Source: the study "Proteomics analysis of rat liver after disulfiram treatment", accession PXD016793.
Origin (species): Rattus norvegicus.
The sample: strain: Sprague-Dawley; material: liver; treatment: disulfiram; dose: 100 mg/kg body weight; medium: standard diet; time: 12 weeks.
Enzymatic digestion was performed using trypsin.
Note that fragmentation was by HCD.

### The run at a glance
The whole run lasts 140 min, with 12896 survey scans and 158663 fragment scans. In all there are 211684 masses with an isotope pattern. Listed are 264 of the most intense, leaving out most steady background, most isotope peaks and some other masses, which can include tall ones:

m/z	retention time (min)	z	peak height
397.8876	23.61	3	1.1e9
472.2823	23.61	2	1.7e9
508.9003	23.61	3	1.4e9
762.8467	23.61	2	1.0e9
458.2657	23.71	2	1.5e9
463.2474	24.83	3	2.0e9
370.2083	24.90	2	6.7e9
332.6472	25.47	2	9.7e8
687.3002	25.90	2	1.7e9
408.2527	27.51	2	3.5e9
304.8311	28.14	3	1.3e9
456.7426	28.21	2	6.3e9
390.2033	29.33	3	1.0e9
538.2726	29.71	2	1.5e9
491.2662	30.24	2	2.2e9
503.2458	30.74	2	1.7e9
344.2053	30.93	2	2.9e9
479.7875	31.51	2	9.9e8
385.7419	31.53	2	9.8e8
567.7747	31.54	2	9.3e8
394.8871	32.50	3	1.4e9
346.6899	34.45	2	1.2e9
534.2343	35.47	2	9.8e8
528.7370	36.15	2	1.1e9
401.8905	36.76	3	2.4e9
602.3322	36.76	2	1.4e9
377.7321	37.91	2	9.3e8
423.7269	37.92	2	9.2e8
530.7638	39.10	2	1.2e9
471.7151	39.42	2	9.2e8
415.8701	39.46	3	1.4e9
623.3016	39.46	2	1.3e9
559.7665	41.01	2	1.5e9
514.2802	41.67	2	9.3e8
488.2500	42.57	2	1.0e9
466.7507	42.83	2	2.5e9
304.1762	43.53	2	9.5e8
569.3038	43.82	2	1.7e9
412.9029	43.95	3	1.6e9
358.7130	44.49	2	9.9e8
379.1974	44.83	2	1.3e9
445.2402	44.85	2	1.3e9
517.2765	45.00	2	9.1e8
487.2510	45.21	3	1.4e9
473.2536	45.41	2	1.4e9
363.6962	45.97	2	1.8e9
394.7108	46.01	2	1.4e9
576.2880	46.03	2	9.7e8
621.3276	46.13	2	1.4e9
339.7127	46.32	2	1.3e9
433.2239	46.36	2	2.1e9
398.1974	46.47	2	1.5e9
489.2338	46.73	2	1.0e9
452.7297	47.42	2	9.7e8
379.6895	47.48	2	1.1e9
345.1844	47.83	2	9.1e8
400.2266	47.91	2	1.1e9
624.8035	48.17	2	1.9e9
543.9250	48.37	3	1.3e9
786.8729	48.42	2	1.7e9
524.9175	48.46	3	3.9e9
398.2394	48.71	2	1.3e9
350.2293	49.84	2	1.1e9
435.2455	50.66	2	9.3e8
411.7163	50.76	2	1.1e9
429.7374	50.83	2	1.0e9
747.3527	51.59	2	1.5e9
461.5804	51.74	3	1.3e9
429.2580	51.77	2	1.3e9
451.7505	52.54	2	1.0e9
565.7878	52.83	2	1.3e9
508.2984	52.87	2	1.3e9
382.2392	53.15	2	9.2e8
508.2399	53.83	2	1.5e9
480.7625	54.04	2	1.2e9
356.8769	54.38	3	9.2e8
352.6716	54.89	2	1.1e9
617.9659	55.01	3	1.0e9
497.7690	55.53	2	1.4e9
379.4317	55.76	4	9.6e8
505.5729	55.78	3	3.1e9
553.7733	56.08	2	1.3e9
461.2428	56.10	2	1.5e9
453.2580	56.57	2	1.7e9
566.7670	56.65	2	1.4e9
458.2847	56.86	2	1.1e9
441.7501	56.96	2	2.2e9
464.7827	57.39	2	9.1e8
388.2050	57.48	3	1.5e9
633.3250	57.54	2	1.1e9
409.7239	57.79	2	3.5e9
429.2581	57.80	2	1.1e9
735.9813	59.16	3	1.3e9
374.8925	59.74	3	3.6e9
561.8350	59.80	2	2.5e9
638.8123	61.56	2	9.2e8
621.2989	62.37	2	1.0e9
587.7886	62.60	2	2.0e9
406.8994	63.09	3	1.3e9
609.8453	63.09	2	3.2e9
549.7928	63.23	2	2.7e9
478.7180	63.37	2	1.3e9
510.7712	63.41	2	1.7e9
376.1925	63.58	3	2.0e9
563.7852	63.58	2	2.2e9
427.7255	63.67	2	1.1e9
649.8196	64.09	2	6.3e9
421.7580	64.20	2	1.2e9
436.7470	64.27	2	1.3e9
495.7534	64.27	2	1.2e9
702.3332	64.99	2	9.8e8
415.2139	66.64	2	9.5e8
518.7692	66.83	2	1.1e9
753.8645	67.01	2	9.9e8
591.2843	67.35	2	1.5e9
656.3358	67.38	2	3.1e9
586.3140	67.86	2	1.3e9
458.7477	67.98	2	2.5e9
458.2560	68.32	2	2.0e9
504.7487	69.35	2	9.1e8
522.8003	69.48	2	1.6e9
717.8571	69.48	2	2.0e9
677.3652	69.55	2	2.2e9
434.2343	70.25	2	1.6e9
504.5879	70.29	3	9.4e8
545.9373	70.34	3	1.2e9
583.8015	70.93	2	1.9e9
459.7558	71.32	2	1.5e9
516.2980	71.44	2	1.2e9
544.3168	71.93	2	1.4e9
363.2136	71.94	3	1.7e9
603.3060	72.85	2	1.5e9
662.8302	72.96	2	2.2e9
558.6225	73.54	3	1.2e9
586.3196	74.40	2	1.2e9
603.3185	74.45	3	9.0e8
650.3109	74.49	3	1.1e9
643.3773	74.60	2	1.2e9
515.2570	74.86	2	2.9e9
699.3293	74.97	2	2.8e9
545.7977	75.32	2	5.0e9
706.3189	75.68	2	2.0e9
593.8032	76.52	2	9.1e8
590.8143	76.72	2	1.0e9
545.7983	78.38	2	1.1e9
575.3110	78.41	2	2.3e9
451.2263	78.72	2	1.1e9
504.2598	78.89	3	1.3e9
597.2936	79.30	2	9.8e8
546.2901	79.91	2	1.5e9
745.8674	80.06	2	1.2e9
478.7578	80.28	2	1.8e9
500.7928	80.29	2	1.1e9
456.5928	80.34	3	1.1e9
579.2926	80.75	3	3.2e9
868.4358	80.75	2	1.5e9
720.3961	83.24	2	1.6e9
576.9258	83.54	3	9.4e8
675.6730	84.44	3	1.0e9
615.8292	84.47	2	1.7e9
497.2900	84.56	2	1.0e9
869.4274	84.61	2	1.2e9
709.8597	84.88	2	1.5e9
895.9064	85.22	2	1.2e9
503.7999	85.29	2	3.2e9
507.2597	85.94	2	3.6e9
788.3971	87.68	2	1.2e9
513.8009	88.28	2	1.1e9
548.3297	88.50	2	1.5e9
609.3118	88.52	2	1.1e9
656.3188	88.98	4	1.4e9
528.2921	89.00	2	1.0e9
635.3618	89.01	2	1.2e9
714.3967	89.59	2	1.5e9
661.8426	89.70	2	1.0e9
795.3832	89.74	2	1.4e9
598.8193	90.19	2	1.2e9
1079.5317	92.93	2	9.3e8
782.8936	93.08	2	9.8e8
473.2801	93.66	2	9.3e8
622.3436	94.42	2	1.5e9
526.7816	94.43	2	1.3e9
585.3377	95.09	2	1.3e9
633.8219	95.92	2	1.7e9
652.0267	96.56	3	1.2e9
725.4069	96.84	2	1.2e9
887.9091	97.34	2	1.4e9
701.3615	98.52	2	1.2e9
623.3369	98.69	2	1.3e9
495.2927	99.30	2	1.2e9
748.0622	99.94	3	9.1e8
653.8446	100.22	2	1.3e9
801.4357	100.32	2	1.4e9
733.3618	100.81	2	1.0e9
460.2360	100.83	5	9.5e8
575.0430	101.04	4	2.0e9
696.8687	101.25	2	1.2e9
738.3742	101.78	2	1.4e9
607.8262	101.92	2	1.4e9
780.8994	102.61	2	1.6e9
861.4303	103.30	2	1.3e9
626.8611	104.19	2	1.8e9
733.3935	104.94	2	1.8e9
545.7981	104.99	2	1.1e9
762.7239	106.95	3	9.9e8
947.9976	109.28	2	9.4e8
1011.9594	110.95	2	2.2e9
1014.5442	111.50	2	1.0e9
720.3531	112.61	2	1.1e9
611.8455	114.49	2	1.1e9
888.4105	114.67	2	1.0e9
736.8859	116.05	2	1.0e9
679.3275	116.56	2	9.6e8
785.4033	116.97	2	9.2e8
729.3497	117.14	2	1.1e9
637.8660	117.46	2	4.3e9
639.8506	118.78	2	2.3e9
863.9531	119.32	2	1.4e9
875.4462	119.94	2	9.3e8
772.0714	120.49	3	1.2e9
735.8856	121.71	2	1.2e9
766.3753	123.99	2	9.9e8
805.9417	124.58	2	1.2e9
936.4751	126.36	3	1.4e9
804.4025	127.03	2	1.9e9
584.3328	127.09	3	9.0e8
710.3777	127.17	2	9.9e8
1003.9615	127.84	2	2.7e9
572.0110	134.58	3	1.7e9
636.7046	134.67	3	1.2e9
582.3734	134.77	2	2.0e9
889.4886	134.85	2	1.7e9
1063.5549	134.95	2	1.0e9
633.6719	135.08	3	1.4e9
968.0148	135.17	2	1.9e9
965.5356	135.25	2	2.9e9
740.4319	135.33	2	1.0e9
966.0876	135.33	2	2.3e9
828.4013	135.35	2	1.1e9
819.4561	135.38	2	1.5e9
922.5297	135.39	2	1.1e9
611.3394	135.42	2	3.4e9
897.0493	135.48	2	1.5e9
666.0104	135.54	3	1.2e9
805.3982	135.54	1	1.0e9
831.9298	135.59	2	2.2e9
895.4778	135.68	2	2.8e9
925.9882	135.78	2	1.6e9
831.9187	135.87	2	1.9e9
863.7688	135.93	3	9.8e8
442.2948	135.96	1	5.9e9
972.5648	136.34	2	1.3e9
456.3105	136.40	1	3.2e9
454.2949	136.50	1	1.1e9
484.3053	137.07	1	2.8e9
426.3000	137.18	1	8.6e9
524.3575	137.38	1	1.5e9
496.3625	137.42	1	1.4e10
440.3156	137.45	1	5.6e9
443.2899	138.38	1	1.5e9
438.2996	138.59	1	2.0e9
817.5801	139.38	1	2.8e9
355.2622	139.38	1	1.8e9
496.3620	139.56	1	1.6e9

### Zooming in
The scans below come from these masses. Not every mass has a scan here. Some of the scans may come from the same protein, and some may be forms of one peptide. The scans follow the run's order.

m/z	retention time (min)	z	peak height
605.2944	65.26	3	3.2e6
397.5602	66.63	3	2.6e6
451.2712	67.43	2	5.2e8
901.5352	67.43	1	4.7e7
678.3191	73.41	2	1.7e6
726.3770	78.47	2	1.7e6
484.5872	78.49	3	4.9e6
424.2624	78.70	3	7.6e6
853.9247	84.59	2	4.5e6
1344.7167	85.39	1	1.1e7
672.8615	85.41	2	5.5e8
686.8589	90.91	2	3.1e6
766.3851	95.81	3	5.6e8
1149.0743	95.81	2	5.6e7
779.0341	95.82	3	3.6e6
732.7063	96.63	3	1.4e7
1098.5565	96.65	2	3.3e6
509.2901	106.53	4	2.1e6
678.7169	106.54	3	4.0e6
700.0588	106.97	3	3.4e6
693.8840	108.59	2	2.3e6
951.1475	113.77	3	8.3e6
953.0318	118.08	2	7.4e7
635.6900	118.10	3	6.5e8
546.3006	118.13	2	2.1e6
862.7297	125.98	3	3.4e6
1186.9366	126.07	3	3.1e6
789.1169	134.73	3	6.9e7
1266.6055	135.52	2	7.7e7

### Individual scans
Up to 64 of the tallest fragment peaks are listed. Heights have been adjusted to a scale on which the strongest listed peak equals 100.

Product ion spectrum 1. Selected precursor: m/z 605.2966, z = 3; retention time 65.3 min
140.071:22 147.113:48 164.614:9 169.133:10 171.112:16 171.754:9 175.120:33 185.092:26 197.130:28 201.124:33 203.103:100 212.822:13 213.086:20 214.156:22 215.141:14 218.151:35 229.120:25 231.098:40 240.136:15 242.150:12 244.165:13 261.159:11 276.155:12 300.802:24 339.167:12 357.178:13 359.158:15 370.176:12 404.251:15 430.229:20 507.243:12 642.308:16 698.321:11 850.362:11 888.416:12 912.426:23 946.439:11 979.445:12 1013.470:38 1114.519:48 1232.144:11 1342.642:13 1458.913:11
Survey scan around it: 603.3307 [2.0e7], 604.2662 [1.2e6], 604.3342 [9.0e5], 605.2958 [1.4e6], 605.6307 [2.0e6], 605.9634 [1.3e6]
Candidate sequences: {"TEQLDITTSEYEKEK": "near certain"}
Labelled peaks: y1 = 147.113 | IT-H2O internal = 197.130 | LD-CO internal = 201.124 | a2 = 203.103 | b2-H2O = 213.086 | QL-CO internal = 214.156 | IT internal = 215.141 | LD internal = 229.120 | b2 = 231.098 | QL internal = 242.150 | y2 = 276.155 | QLD internal = 357.178 | b3 = 359.158 | y3 = 404.251 | y8²⁺ = 507.243 | y7 = 912.426 | y8 = 1013.470 | y9 = 1114.519 | y11 = 1342.642

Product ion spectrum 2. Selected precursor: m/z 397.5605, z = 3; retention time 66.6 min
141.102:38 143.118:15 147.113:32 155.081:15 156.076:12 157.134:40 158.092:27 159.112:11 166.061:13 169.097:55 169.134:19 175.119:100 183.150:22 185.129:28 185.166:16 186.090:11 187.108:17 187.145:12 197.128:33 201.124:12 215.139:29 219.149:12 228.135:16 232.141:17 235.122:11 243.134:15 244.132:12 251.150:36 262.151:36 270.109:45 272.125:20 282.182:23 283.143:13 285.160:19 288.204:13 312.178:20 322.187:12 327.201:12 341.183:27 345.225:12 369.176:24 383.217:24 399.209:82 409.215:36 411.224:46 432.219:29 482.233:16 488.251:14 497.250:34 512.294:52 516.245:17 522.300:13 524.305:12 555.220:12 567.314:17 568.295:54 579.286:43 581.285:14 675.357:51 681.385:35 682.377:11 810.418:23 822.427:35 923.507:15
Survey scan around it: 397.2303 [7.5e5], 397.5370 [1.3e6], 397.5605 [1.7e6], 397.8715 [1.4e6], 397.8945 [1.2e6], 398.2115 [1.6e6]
Candidate sequences: {"VPALEIANAHR": "near certain"}
Labelled peaks: y1-NH3 = 158.092 | a2 = 169.134 | y1 = 175.119 | b2 = 197.128 | PAL internal = 282.182 | y2 = 312.178 | y3 = 383.217 | PALE internal = 411.224 | PALEI internal = 524.305 | y5 = 568.295 | y6 = 681.385 | y7 = 810.418 | y8 = 923.507

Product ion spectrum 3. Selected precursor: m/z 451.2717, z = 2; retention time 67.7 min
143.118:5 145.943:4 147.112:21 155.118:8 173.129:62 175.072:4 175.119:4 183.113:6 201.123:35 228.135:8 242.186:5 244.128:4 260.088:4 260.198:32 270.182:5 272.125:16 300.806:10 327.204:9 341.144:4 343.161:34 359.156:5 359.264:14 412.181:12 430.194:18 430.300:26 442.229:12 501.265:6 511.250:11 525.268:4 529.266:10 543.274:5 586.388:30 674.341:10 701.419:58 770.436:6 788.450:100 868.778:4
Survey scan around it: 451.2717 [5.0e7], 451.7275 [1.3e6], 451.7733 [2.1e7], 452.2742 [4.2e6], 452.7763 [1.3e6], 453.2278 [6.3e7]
Candidate sequences: {"LSDGVAVLK": "near certain"}
Labelled peaks: y1 = 147.112 | a2 = 173.129 | b2-H2O = 183.113 | b2 = 201.123 | GVA internal = 228.135 | y2-H2O = 242.186 | SDG internal = 260.088 | y2 = 260.198 | VAV internal = 270.182 | DGV internal = 272.125 | GVAV internal = 327.204 | DGVA internal = 343.161 | SDGV internal = 359.156 | y3 = 359.264 | y4 = 430.300 | b6-H2O = 525.268 | b6 = 543.274 | y6 = 586.388 | y7 = 701.419 | y8-H2O = 770.436 | y8 = 788.450

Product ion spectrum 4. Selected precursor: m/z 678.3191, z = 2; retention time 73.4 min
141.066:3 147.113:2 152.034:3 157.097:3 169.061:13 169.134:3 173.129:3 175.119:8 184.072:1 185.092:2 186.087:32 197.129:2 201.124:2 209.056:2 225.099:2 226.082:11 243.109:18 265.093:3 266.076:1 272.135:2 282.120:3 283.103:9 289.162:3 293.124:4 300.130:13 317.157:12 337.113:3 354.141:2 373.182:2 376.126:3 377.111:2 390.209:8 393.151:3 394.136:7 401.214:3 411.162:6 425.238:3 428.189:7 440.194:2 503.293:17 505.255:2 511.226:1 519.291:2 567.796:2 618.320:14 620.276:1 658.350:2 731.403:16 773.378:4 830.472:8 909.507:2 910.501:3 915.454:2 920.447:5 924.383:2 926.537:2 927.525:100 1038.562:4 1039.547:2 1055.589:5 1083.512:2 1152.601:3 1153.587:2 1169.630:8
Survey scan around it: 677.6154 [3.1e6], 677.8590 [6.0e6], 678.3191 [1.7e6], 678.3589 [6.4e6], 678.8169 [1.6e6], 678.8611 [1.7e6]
Candidate sequences: {"SANYFDSEVAPR": "very likely"}
Labelled peaks: b2-H2O = 141.066 | y1 = 175.119 | y6 = 658.350 | y7 = 773.378 | y8 = 920.447 | y9 = 1083.512

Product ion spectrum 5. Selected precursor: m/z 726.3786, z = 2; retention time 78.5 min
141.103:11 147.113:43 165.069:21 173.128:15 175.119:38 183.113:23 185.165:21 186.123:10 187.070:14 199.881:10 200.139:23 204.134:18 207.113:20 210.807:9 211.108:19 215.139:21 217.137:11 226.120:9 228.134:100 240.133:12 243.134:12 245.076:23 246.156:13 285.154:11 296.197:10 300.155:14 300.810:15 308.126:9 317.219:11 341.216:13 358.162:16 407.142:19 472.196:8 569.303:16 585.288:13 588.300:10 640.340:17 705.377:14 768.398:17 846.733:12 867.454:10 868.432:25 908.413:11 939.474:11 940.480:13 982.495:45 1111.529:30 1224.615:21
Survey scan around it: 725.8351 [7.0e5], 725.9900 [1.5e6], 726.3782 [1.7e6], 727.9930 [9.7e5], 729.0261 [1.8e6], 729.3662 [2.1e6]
Candidate sequences: {"LNLEDVQAHDLGK": "near certain"}
Labelled peaks: y1 = 147.113 | y2-H2O = 186.123 | a2 = 200.139 | y2 = 204.134 | b2-NH3 = 211.108 | LE-CO internal = 215.139 | b2 = 228.134 | LE internal = 243.134 | ED internal = 245.076 | y3 = 317.219 | b3 = 341.216 | LED internal = 358.162 | y5 = 569.303 | b5 = 585.288 | y6 = 640.340 | y7 = 768.398 | y9 = 982.495 | y10 = 1111.529 | y11 = 1224.615

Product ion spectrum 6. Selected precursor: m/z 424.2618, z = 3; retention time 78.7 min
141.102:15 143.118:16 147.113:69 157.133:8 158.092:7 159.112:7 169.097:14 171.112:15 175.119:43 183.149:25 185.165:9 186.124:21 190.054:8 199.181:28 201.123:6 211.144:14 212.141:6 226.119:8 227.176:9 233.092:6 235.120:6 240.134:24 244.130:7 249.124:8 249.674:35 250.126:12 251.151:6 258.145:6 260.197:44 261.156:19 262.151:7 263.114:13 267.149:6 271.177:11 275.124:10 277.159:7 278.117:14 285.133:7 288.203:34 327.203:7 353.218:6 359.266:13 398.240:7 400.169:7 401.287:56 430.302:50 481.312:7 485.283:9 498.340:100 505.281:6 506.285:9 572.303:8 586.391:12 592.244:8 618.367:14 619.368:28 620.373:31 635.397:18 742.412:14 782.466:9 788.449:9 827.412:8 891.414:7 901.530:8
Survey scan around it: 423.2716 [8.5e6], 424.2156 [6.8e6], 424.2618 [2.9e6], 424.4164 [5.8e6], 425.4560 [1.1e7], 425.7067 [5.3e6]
Against scan 3, this peptide measures about 369.23 Da heavier. Shared peaks include scan 3's y1, y2, y3, y4, y6 and y8.
Candidate sequences: {"(cam)-LAKLSDGVAVLK": "toss-up", "LAK(cam)LSDGVAVLK": "long shot"}
Labelled peaks, taking the likeliest candidate: a1 = 143.118 | y1 = 147.113 | b1 = 171.112 | y2 = 260.197 | GVAV internal = 327.203 | b3-NH3 = 353.218 | y3 = 359.266 | y4 = 430.302 | y6 = 586.391 | b7 = 742.412 | y8 = 788.449 | y9 = 901.530

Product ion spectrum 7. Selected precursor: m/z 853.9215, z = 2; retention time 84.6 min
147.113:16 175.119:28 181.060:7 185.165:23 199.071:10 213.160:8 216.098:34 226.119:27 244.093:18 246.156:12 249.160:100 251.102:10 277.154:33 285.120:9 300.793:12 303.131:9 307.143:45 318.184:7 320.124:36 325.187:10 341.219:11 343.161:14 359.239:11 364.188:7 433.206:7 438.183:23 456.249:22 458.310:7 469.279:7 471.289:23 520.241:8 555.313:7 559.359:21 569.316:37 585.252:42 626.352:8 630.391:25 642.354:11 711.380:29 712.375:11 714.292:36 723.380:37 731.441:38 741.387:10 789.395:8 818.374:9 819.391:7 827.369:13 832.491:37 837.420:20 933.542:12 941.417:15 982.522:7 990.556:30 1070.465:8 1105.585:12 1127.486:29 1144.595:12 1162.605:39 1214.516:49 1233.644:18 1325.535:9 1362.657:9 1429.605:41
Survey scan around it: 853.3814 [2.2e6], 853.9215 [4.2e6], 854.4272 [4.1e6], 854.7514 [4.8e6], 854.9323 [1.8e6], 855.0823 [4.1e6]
Candidate sequences: {"TNEEAGDGTTTATVLAR": "very likely"}
Labelled peaks: y1 = 175.119 | b2-NH3 = 199.071 | b2 = 216.098 | AGD internal = 244.093 | y2 = 246.156 | y3 = 359.239 | y4 = 458.310 | y5 = 559.359 | y6 = 630.391 | y7 = 731.441 | y8 = 832.491 | y9 = 933.542 | y10 = 990.556 | y11 = 1105.585 | y12-H2O = 1144.595 | y12 = 1162.605 | y13 = 1233.644

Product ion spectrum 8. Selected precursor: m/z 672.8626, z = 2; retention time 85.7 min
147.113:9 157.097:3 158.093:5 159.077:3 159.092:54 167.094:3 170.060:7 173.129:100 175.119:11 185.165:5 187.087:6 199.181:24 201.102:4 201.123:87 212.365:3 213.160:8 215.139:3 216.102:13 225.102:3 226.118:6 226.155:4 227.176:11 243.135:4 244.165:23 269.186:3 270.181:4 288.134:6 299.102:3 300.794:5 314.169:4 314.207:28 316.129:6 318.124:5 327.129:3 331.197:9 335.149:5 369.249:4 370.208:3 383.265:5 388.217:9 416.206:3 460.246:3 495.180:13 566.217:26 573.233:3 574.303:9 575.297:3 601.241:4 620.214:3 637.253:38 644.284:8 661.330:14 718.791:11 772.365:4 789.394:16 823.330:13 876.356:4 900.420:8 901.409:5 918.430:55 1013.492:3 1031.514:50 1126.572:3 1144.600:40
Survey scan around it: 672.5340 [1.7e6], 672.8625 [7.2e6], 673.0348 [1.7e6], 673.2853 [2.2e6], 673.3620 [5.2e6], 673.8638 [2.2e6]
Candidate sequences: {"TVIIEQSWGSPK": "near certain"}
Labelled peaks: y1 = 147.113 | W immonium = 159.092 | a2 = 173.129 | VI-CO internal = 185.165 | II-CO internal = 199.181 | b2 = 201.123 | VI internal = 213.160 | IE-CO internal = 215.139 | y2-H2O = 226.155 | II internal = 227.176 | IE internal = 243.135 | y2 = 244.165 | y3-NH3 = 314.169 | b3 = 314.207 | y3 = 331.197 | y4-H2O = 370.208 | y4 = 388.217 | y5 = 574.303 | y6 = 661.330 | y7-NH3 = 772.365 | y7 = 789.394 | y8-H2O = 900.420 | y8-NH3 = 901.409 | y8 = 918.430 | y9 = 1031.514 | y10 = 1144.600

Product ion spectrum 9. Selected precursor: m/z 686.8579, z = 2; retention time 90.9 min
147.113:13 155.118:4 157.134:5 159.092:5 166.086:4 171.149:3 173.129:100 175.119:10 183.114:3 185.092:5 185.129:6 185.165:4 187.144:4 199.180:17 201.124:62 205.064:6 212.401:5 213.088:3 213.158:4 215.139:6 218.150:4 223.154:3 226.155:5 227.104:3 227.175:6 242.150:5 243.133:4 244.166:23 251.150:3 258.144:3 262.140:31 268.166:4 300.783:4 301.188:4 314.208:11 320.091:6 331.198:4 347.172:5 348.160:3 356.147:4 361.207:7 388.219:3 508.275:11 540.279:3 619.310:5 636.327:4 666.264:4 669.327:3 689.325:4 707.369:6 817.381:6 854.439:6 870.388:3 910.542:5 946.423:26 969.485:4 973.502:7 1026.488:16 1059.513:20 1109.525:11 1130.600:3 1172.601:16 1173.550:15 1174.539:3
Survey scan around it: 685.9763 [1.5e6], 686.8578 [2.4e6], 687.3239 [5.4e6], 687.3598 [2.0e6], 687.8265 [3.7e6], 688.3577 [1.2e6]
Relative to scan 8, this peptide measures about 27.99 Da heavier. The peaks in common include that scan's b2, b3, y1, y2, y3 and y4. Moved by the same mass: that scan's y6 to 689.325, y7 to 817.381, y8 to 946.423, y9 to 1059.513, y10 to 1172.601.
Candidate sequences: {"TVIIEQS(fo)WGSPK": "very likely"}
Labelled peaks: y1 = 147.113 | W immonium = 159.092 | a2 = 173.129 | b2-H2O = 183.114 | SP internal = 185.092 | VI-CO internal = 185.165 | II-CO internal = 199.180 | b2 = 201.124 | VI internal = 213.158 | IE-CO internal = 215.139 | y2-H2O = 226.155 | II internal = 227.175 | IE internal = 243.133 | y2 = 244.166 | b3 = 314.208 | y3 = 331.198 | y4 = 388.219 | y6 = 689.325 | y7 = 817.381 | y8 = 946.423 | y9 = 1059.513 | y10 = 1172.601

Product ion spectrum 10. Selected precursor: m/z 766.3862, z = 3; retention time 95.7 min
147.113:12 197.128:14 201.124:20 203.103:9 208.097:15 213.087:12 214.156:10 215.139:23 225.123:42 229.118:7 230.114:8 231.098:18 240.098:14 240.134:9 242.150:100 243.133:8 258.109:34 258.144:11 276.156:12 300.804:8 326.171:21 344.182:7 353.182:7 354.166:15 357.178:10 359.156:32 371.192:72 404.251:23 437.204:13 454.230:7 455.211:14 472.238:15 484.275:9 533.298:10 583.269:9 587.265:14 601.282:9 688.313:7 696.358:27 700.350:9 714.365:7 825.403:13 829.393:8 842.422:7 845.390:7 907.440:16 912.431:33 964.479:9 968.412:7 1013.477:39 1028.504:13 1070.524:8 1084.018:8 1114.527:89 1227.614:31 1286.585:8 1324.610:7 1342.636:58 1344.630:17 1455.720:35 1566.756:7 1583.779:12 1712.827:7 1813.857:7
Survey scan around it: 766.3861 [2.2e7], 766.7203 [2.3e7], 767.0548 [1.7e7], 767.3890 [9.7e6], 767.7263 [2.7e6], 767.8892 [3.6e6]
Compared with scan 1, this peptide measures about 483.27 Da heavier. The peaks in common include scan 1's y1, y2, y3, y7, y8, y9 and y11. Moved by the same mass: that scan's b2 to 714.365 (b6 here), b3 to 842.422 (b7 here).
Candidate sequences: {"IQEITEQLDITTSEYEKEK": "near certain"}
Labelled peaks: y1 = 147.113 | IT-H2O internal = 197.128 | LD-CO internal = 201.124 | TT internal = 203.103 | TE-H2O internal = 213.087 | a2 = 214.156 | IT internal = 215.139 | b2-NH3 = 225.123 | LD internal = 229.118 | QE-CO internal = 230.114 | TE internal = 231.098 | QE-H2O internal = 240.098 | b2 = 242.150 | EI internal = 243.133 | QE internal = 258.109 | y2-H2O = 258.144 | y2 = 276.156 | EIT-H2O internal = 326.171 | EIT internal = 344.182 | b3-H2O = 353.182 | b3-NH3 = 354.166 | QLD internal = 357.178 | TEQ internal = 359.156 | b3 = 371.192 | y3 = 404.251 | QEIT internal = 472.238 | b4 = 484.275 | y4 = 533.298 | y5 = 696.358 | b6 = 714.365 | y6 = 825.403 | b7 = 842.422 | y15²⁺ = 907.440 | y7 = 912.431 | y8 = 1013.477 | y17²⁺ = 1028.504 | y18-NH3²⁺ = 1084.018 | y9 = 1114.527 | y10 = 1227.614 | y11 = 1342.636 | y12 = 1455.720 | y13-NH3 = 1566.756 | y13 = 1583.779 | y14 = 1712.827 | y15 = 1813.857

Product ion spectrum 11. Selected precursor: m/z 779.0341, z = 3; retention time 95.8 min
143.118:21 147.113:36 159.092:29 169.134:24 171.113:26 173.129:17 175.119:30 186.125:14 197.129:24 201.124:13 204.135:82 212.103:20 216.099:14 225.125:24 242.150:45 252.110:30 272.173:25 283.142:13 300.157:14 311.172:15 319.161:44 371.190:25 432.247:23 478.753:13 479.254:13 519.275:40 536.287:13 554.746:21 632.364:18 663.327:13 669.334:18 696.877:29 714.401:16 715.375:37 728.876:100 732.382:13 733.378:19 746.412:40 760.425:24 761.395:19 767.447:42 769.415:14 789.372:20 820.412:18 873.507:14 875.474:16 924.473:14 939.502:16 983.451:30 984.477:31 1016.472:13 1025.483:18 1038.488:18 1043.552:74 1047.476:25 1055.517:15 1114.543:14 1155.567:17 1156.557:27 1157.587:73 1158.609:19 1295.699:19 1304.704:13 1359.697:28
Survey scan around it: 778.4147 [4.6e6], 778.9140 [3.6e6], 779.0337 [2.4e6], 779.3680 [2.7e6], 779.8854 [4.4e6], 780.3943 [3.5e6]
Candidate sequences: unassigned

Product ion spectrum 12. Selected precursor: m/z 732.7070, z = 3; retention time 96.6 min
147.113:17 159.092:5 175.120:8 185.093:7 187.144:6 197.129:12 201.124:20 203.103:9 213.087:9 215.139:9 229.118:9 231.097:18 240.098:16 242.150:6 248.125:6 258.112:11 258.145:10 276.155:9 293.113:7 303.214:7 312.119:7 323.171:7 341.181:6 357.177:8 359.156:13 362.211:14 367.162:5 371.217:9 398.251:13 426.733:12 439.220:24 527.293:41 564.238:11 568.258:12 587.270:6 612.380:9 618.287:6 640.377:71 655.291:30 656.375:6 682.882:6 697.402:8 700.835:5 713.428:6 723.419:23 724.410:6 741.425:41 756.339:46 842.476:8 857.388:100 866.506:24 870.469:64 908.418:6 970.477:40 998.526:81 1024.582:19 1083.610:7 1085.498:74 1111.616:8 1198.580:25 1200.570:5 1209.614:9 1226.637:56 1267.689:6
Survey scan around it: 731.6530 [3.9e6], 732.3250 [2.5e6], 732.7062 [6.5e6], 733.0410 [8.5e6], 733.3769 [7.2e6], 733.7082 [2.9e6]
Candidate sequences: {"RIQEITEQLDITTSEYEK": "near certain"}
Labelled peaks: y1 = 147.113 | TT-H2O internal = 185.093 | IT-CO internal = 187.144 | LD-CO internal = 201.124 | TT internal = 203.103 | TE-H2O internal = 213.087 | IT internal = 215.139 | LD internal = 229.118 | TE internal = 231.097 | IQ internal = 242.150 | y2-H2O = 258.145 | y2 = 276.155 | EY internal = 293.113 | QLD internal = 357.177 | TEQ internal = 359.156 | b6-H2O²⁺ = 362.211 | b6²⁺ = 371.217 | b3 = 398.251 | b7-H2O²⁺ = 426.733 | y3 = 439.220 | b4 = 527.293 | y4 = 568.258 | a5 = 612.380 | b5 = 640.377 | y5 = 655.291 | a6 = 713.428 | b6-H2O = 723.419 | b6 = 741.425 | y6 = 756.339 | a7 = 842.476 | y7 = 857.388 | b7 = 870.469 | y8 = 970.477 | b8 = 998.526 | a9 = 1083.610 | y9 = 1085.498 | b9 = 1111.616 | y10 = 1198.580 | b10-NH3 = 1209.614 | b10 = 1226.637
Another precursor seems to contribute: VPGSVGTPLPGVEVR, charge 2, m/z 732.41; its peaks: y1 = 175.120 | b2 = 197.129 | b4 = 341.181 | y6 = 656.375 | y8 = 866.506 | y10 = 1024.582

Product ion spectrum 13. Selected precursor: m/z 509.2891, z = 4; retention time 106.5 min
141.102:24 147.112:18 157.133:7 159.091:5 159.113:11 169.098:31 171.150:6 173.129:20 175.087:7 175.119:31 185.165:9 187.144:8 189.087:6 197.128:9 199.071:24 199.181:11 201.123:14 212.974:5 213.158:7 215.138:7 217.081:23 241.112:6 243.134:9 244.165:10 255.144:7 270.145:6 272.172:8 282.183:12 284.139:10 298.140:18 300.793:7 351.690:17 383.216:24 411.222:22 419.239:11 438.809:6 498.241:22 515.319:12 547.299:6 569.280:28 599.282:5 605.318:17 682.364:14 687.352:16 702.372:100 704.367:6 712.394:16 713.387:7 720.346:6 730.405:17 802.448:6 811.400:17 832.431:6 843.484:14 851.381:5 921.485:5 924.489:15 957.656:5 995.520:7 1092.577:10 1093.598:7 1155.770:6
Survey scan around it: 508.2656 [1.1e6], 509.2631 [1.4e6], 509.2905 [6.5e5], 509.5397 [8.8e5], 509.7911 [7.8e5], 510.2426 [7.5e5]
Candidate sequences: {"KISSVQSIVPALEIAN(deam)AHR": "near certain"}
Labelled peaks: y1 = 175.119 | y4-NH3²⁺ = 241.112 | PAL internal = 282.183 | y3 = 383.216 | PALE internal = 411.222 | y4 = 498.241 | b5 = 515.319 | y5 = 569.280 | y6 = 682.364 | b7-H2O = 712.394 | b7-NH3 = 713.387 | b7 = 730.405 | y7 = 811.400 | b8 = 843.484 | y8 = 924.489 | y9 = 995.520 | y10 = 1092.577

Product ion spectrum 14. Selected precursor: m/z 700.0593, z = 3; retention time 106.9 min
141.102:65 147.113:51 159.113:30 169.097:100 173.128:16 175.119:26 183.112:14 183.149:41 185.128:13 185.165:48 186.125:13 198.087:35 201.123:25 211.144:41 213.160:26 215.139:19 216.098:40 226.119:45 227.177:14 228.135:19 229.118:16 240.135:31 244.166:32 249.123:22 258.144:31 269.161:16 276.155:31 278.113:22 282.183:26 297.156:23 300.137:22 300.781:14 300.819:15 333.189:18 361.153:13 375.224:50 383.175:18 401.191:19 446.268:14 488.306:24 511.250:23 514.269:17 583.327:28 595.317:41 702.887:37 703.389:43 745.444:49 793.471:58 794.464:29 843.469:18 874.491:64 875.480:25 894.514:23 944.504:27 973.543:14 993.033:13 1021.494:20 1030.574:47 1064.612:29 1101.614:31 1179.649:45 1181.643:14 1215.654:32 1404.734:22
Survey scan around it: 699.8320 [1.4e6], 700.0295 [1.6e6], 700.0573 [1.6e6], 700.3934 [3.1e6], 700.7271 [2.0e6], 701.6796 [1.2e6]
Candidate sequences: {"IPAMTIAK(cam)NAGVEGSLIVEK": "likely"}
Labelled peaks: y1 = 147.113 | a2 = 183.149 | b2 = 211.144 | AGV internal = 228.135 | y2-H2O = 258.144 | y2 = 276.155 | b3 = 282.183 | PAM internal = 300.137 | y3 = 375.224 | y4 = 488.306 | b5 = 514.269 | y7 = 745.444 | y16²⁺ = 843.469 | y8 = 874.491 | y18²⁺ = 944.504 | y9 = 973.543 | y19²⁺ = 993.033 | y10 = 1030.574 | y11 = 1101.614 | y12 = 1215.654

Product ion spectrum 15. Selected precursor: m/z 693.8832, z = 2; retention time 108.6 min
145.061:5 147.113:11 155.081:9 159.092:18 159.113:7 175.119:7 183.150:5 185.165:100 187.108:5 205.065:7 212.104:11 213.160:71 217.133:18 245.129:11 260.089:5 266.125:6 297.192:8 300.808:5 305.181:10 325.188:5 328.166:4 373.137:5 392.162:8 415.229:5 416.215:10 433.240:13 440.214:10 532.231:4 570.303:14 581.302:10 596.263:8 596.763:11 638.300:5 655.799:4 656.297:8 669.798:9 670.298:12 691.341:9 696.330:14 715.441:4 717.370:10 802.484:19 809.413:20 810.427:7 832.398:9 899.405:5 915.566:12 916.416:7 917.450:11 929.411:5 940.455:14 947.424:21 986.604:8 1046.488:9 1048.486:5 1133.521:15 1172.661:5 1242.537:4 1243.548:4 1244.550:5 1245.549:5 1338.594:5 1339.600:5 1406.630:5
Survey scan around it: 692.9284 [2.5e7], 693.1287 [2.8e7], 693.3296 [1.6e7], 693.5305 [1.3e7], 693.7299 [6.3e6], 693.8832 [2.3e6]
Candidate sequences: {"VDGEALSTLVLNR": "very likely"}
Labelled peaks: y1 = 175.119 | a2 = 187.108 | y6 = 715.441 | y7 = 802.484 | y8 = 915.566 | y9 = 986.604 | y11 = 1172.661

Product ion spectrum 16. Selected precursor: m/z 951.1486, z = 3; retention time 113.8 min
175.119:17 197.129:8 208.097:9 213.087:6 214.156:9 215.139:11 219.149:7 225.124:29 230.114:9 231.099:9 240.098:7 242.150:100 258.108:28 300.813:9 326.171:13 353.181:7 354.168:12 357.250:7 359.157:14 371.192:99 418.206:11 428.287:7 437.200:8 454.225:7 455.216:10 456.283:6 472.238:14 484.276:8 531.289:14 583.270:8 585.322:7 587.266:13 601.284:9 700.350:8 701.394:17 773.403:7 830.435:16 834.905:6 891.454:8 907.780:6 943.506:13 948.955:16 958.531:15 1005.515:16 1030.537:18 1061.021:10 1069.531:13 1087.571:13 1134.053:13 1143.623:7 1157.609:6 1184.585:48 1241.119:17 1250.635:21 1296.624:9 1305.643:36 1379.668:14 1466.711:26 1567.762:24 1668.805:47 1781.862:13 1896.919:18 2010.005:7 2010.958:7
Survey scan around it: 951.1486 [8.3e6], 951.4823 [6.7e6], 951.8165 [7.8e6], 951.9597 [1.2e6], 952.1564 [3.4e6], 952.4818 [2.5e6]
Compared with scan 10, the neutral mass is about 554.29 Da heavier. Shared peaks include that scan's b2, b3 and b4. Moved by the same mass: that scan's y1 to 701.394 (y5 here), y2 to 830.435 (y6 here), y3 to 958.531 (y7 here), y4 to 1087.571 (y8 here), y5 to 1250.635 (y9 here).
Candidate sequences: {"IQEITEQLDITTSEYEKEK(ac)LNER": "very likely"}
Labelled peaks: y1 = 175.119 | IT-H2O internal = 197.129 | TE-H2O internal = 213.087 | a2 = 214.156 | IT internal = 215.139 | b2-NH3 = 225.124 | QE-CO internal = 230.114 | TE internal = 231.099 | QE-H2O internal = 240.098 | b2 = 242.150 | QE internal = 258.108 | b3-H2O = 353.181 | b3-NH3 = 354.168 | TEQ internal = 359.157 | b3 = 371.192 | y3 = 418.206 | a4 = 456.283 | QEIT internal = 472.238 | b4 = 484.276 | y4 = 531.289 | b5 = 585.322 | y5 = 701.394 | y6 = 830.435 | y13²⁺ = 834.905 | y14²⁺ = 891.454 | y15²⁺ = 948.955 | y7 = 958.531 | y16²⁺ = 1005.515 | y17-NH3²⁺ = 1061.021 | y17²⁺ = 1069.531 | y8 = 1087.571 | y18²⁺ = 1134.053 | y19²⁺ = 1184.585 | y20²⁺ = 1241.119 | y9 = 1250.635 | y21-H2O²⁺ = 1296.624 | y21²⁺ = 1305.643 | y10 = 1379.668 | y11 = 1466.711 | y12 = 1567.762 | y13 = 1668.805 | y15 = 1896.919 | y16 = 2010.005

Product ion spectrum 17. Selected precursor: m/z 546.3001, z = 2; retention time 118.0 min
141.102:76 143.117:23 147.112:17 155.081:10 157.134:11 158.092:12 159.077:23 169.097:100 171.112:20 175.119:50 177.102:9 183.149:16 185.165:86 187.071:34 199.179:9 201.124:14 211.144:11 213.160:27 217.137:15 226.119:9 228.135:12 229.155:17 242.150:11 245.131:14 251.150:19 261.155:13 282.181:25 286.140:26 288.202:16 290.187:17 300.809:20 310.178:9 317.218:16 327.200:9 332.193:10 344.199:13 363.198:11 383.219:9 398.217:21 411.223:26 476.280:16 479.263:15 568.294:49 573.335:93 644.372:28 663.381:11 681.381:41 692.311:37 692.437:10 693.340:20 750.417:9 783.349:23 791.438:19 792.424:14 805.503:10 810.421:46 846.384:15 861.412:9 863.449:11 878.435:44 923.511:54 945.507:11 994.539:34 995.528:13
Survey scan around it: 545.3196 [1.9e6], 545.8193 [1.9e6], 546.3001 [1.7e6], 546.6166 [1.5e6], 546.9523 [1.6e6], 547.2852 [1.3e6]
Relative to scan 2, this peptide measures about 99.07 Da lighter. The peaks in common include that scan's y1, y3, y5, y6, y7 and y8.
Candidate sequences: {"PALEIANAHR": "near certain"}
Labelled peaks: a2 = 141.102 | y1-NH3 = 158.092 | b2 = 169.097 | y1 = 175.119 | b3 = 282.181 | y3 = 383.219 | b4 = 411.223 | y5 = 568.294 | y6 = 681.381 | y7 = 810.421 | y8 = 923.511 | y9 = 994.539

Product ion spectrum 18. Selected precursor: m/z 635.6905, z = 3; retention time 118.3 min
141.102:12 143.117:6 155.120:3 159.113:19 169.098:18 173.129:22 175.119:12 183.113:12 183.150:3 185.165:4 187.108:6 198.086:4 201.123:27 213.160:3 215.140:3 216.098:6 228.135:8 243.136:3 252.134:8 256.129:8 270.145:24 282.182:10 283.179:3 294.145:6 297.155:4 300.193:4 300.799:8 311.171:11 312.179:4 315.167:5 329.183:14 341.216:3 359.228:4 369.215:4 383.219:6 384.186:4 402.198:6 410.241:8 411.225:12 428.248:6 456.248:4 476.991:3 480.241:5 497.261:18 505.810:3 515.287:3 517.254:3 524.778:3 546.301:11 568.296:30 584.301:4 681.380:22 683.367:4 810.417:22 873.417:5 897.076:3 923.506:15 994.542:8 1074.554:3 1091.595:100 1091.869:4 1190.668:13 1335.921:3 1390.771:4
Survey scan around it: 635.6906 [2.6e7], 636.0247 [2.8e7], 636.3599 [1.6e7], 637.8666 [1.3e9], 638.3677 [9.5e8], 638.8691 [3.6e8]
Relative to scan 2, this peptide measures about 714.39 Da heavier. The peaks in common include that scan's y1, y2, y3, y5, y6, y7 and y8.
Candidate sequences: {"ISSVQSIVPALEIANAHR": "near certain"}
Labelled peaks: PA-CO internal = 141.102 | SV-CO internal = 159.113 | PA internal = 169.098 | a2 = 173.129 | y1 = 175.119 | b2-H2O = 183.113 | IV-CO internal = 185.165 | SV internal = 187.108 | QS-H2O internal = 198.086 | b2 = 201.123 | IV internal = 213.160 | LE-CO internal = 215.140 | QS internal = 216.098 | VQ internal = 228.135 | LE internal = 243.136 | b3-H2O = 270.145 | PAL internal = 282.182 | SVQ-H2O internal = 297.155 | SIV internal = 300.193 | QSI-H2O internal = 311.171 | y2 = 312.179 | SVQ internal = 315.167 | QSI internal = 329.183 | b4-H2O = 369.215 | y3 = 383.219 | SSVQ internal = 402.198 | PALE internal = 411.225 | VQSI internal = 428.248 | y4 = 497.261 | b5 = 515.287 | y10²⁺ = 546.301 | y5 = 568.296 | b6-H2O = 584.301 | y6 = 681.380 | y7 = 810.417 | y8 = 923.506 | y9 = 994.542 | y10 = 1091.595 | y11 = 1190.668 | y13 = 1390.771

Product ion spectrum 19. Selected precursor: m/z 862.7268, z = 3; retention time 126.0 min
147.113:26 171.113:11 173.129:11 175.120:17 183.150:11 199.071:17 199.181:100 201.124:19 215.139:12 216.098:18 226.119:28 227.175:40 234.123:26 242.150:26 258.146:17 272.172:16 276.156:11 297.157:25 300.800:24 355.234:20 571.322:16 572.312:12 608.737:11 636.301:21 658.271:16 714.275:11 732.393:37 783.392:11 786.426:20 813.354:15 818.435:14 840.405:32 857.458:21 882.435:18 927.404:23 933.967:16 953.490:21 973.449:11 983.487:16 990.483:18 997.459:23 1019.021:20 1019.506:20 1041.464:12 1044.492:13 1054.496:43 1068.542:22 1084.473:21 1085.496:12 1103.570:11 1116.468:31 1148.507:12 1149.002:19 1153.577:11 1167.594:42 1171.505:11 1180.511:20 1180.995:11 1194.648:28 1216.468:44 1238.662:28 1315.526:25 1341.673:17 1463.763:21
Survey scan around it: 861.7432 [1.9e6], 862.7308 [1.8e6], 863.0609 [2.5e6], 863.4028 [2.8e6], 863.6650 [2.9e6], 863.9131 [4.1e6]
Candidate sequences: {"ILQSSSEVGYDAMLGDFVNM(ox)VEK, carrying a potassium ion in place of a proton (+37.956 Da) at an undetermined site": "toss-up"}
Labelled peaks: y1 = 147.113 | a2 = 199.181 | b2 = 227.175 | y2-H2O = 258.146 | y2 = 276.156 | b3 = 355.234 | y5 = 636.301 | y7 = 882.435 | y8 = 997.459 | y9 = 1054.496 | y20-CH4SO²⁺ = 1084.473 | y10-CH4SO = 1103.570 | y20²⁺ = 1116.468 | y10 = 1167.594 | y21-H2O²⁺ = 1171.505 | y21²⁺ = 1180.511

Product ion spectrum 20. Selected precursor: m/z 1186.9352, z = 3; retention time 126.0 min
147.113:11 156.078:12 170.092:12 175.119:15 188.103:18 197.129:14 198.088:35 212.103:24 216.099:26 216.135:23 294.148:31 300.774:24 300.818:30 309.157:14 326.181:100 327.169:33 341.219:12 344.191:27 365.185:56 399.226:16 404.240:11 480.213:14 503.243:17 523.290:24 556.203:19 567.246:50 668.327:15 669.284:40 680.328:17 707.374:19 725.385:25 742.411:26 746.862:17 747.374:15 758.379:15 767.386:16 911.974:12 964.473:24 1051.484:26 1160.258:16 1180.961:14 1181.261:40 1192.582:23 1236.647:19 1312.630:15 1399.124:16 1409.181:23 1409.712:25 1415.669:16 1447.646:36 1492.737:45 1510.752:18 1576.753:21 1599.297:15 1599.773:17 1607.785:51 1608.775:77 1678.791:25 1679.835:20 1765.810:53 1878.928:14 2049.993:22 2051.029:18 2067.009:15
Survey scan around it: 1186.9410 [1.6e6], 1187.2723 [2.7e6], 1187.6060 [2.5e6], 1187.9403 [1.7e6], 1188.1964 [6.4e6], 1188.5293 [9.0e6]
Candidate sequences: {"QSKPVTTPEEIAQVATISAN(deam)GDKDIGNIISDAM(ox)K": "near certain"}
Labelled peaks: y1 = 147.113 | a2 = 188.103 | PV internal = 197.129 | b2-H2O = 198.088 | b2 = 216.099 | SK internal = 216.135 | y2 = 294.148 | b3-H2O = 326.181 | b3-NH3 = 327.169 | NII internal = 341.219 | b3 = 344.191 | y3 = 365.185 | PVTT internal = 399.226 | y4 = 480.213 | y5-CH4SO = 503.243 | b5-NH3 = 523.290 | y5 = 567.246 | PEEIAQ internal = 668.327 | y6 = 680.328 | b7-NH3 = 725.385 | b7 = 742.411 | y14²⁺ = 746.862 | y9 = 964.473 | precursor-NH3³⁺ = 1181.261 | y11 = 1192.582 | y27²⁺ = 1409.181 | b13 = 1409.712 | y14 = 1492.737 | y31-H2O²⁺ = 1599.297 | y31-NH3²⁺ = 1599.773 | y15 = 1607.785 | y15 M+1 = 1608.775 | y16 = 1678.791 | y17 = 1765.810 | y18 = 1878.928 | b20-NH3 = 2049.993 | y20 = 2051.029

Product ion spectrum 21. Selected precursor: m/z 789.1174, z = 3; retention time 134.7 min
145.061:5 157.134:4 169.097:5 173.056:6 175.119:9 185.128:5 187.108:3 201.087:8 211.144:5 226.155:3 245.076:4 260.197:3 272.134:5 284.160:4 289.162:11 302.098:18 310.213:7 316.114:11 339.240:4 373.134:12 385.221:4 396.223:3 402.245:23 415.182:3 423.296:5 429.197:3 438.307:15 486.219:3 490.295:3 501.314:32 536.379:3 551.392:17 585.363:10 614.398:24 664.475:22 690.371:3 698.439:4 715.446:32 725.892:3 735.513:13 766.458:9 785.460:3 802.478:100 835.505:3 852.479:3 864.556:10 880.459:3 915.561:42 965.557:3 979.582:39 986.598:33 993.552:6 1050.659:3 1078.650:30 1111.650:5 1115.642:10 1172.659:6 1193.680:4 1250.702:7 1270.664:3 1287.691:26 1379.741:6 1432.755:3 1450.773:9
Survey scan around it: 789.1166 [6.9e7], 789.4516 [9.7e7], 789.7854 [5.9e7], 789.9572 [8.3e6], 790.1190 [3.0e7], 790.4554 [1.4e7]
Compared with scan 15, the neutral mass is about 978.58 Da heavier. The peaks in common include scan 15's y1, y6, y7, y8, y9 and y11.
Candidate sequences: {"KPLVIIAEDVDGEALSTLVLNR": "near certain"}
Labelled peaks: DG-CO internal = 145.061 | IA-CO internal = 157.134 | DG internal = 173.056 | y1 = 175.119 | IA internal = 185.128 | AE internal = 201.087 | b4-NH3²⁺ = 211.144 | b2 = 226.155 | ED internal = 245.076 | y2-NH3 = 272.134 | y2 = 289.162 | DGE internal = 302.098 | PLV internal = 310.213 | AED internal = 316.114 | b3 = 339.240 | DGEA internal = 373.134 | y3-NH3 = 385.221 | y3 = 402.245 | AEDV internal = 415.182 | PLVI internal = 423.296 | IAED internal = 429.197 | b4 = 438.307 | b9²⁺ = 490.295 | y4 = 501.314 | PLVII internal = 536.379 | b5 = 551.392 | y5 = 614.398 | b6 = 664.475 | b13²⁺ = 690.371 | y6 = 715.446 | b14²⁺ = 725.892 | b7 = 735.513 | y7 = 802.478 | b8 = 864.556 | y8 = 915.561 | b9 = 979.582 | y9 = 986.598 | a10 = 1050.659 | b10 = 1078.650 | y10 = 1115.642 | y11 = 1172.659 | b11 = 1193.680 | b12 = 1250.702 | y12-NH3 = 1270.664 | y12 = 1287.691 | b13 = 1379.741 | b14-H2O = 1432.755 | b14 = 1450.773

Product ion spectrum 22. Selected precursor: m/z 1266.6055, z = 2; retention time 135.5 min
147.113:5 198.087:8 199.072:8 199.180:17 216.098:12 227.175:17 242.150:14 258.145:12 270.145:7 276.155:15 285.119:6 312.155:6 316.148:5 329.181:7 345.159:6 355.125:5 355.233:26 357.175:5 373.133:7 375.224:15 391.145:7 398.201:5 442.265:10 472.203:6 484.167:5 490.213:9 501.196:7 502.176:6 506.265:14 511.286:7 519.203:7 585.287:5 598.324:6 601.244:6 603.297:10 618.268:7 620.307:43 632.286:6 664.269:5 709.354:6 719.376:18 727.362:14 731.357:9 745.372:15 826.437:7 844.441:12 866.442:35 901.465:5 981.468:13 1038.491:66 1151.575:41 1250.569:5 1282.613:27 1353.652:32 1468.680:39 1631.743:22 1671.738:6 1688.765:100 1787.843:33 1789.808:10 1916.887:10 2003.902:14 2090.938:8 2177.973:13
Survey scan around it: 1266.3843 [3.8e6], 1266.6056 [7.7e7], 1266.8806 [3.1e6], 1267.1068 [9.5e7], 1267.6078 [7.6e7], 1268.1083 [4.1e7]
Candidate sequences: {"ILQSSSEVGYDAMLGDFVNMVEK": "near certain"}
Labelled peaks: y1 = 147.113 | QS-H2O internal = 198.087 | a2 = 199.180 | QS internal = 216.098 | b2 = 227.175 | LQ internal = 242.150 | y2-H2O = 258.145 | y2 = 276.155 | SEV internal = 316.148 | LQS internal = 329.181 | VNM internal = 345.159 | b3 = 355.233 | y3 = 375.224 | SSSE internal = 391.145 | b4 = 442.265 | y4 = 506.265 | b5-H2O = 511.286 | b6-H2O = 598.324 | y5 = 620.307 | y6 = 719.376 | b7-H2O = 727.362 | b7 = 745.372 | b8-H2O = 826.437 | b8 = 844.441 | y7 = 866.442 | b9 = 901.465 | y8 = 981.468 | y9 = 1038.491 | y10 = 1151.575 | y11 = 1282.613 | y12 = 1353.652 | y13 = 1468.680 | y14 = 1631.743 | y15-NH3 = 1671.738 | y15 = 1688.765 | y16 = 1787.843 | y17 = 1916.887 | y18 = 2003.902 | y19 = 2090.938 | y20 = 2177.973

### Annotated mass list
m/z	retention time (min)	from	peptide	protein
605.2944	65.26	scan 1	TEQLDITTSEYEKEK	Hspd1
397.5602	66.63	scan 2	VPALEIANAHR	Hspd1
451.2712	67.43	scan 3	LSDGVAVLK	Hspd1
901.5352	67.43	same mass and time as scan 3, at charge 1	LSDGVAVLK	Hspd1
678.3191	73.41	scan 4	SANYFDSEVAPR	Ndst1
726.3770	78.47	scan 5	LNLEDVQAHDLGK	Hspd1
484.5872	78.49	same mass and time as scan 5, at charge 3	LNLEDVQAHDLGK	Hspd1
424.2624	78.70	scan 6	(cam)-LAKLSDGVAVLK (uncertain)	Hspd1, if the peptide is right
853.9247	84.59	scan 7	TNEEAGDGTTTATVLAR	Hspd1
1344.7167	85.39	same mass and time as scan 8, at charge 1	TVIIEQSWGSPK	Hspd1
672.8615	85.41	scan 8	TVIIEQSWGSPK	Hspd1
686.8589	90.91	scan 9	TVIIEQS(fo)WGSPK	Hspd1
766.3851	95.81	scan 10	IQEITEQLDITTSEYEKEK	Hspd1
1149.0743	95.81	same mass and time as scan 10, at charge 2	IQEITEQLDITTSEYEKEK	Hspd1
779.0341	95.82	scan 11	unassigned	-
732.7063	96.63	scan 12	RIQEITEQLDITTSEYEK	Hspd1
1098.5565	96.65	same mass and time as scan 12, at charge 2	RIQEITEQLDITTSEYEK	Hspd1
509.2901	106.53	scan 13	KISSVQSIVPALEIAN(deam)AHR	Hspd1
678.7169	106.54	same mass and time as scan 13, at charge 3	KISSVQSIVPALEIAN(deam)AHR	Hspd1
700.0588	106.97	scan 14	IPAMTIAK(cam)NAGVEGSLIVEK (uncertain)	Hspd1, if the peptide is right
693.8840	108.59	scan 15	VDGEALSTLVLNR	Hspd1
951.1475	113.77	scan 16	IQEITEQLDITTSEYEKEK(ac)LNER	Hspd1
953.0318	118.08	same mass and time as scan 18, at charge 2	ISSVQSIVPALEIANAHR	Hspd1
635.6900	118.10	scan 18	ISSVQSIVPALEIANAHR	Hspd1
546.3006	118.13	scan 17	PALEIANAHR	Hspd1
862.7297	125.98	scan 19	ILQSSSEVGYDAMLGDFVNM(ox)VEK plus a potassium ion in place of a proton (+37.956 Da), site not determined (only a guess)	Hspd1, if the peptide is right
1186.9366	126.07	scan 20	QSKPVTTPEEIAQVATISAN(deam)GDKDIGNIISDAM(ox)K	Hspd1
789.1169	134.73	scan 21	KPLVIIAEDVDGEALSTLVLNR	Hspd1
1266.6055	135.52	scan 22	ILQSSSEVGYDAMLGDFVNMVEK	Hspd1

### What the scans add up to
- Scans 1, 2, 3, 5, 7, 8, 9, 10, 12, 13, 15, 16, 17, 18, 20, 21 and 22: 16 peptides of 60 kDa heat shock protein, mitochondrial (Hspd1, P63039). These scans cover residues 61-72, 105-121, 158-191, 250-290, 332-344, 370-393, 397-405 and 494-516 of its 573 residues. Scans 6, 14 and 19 may belong here too.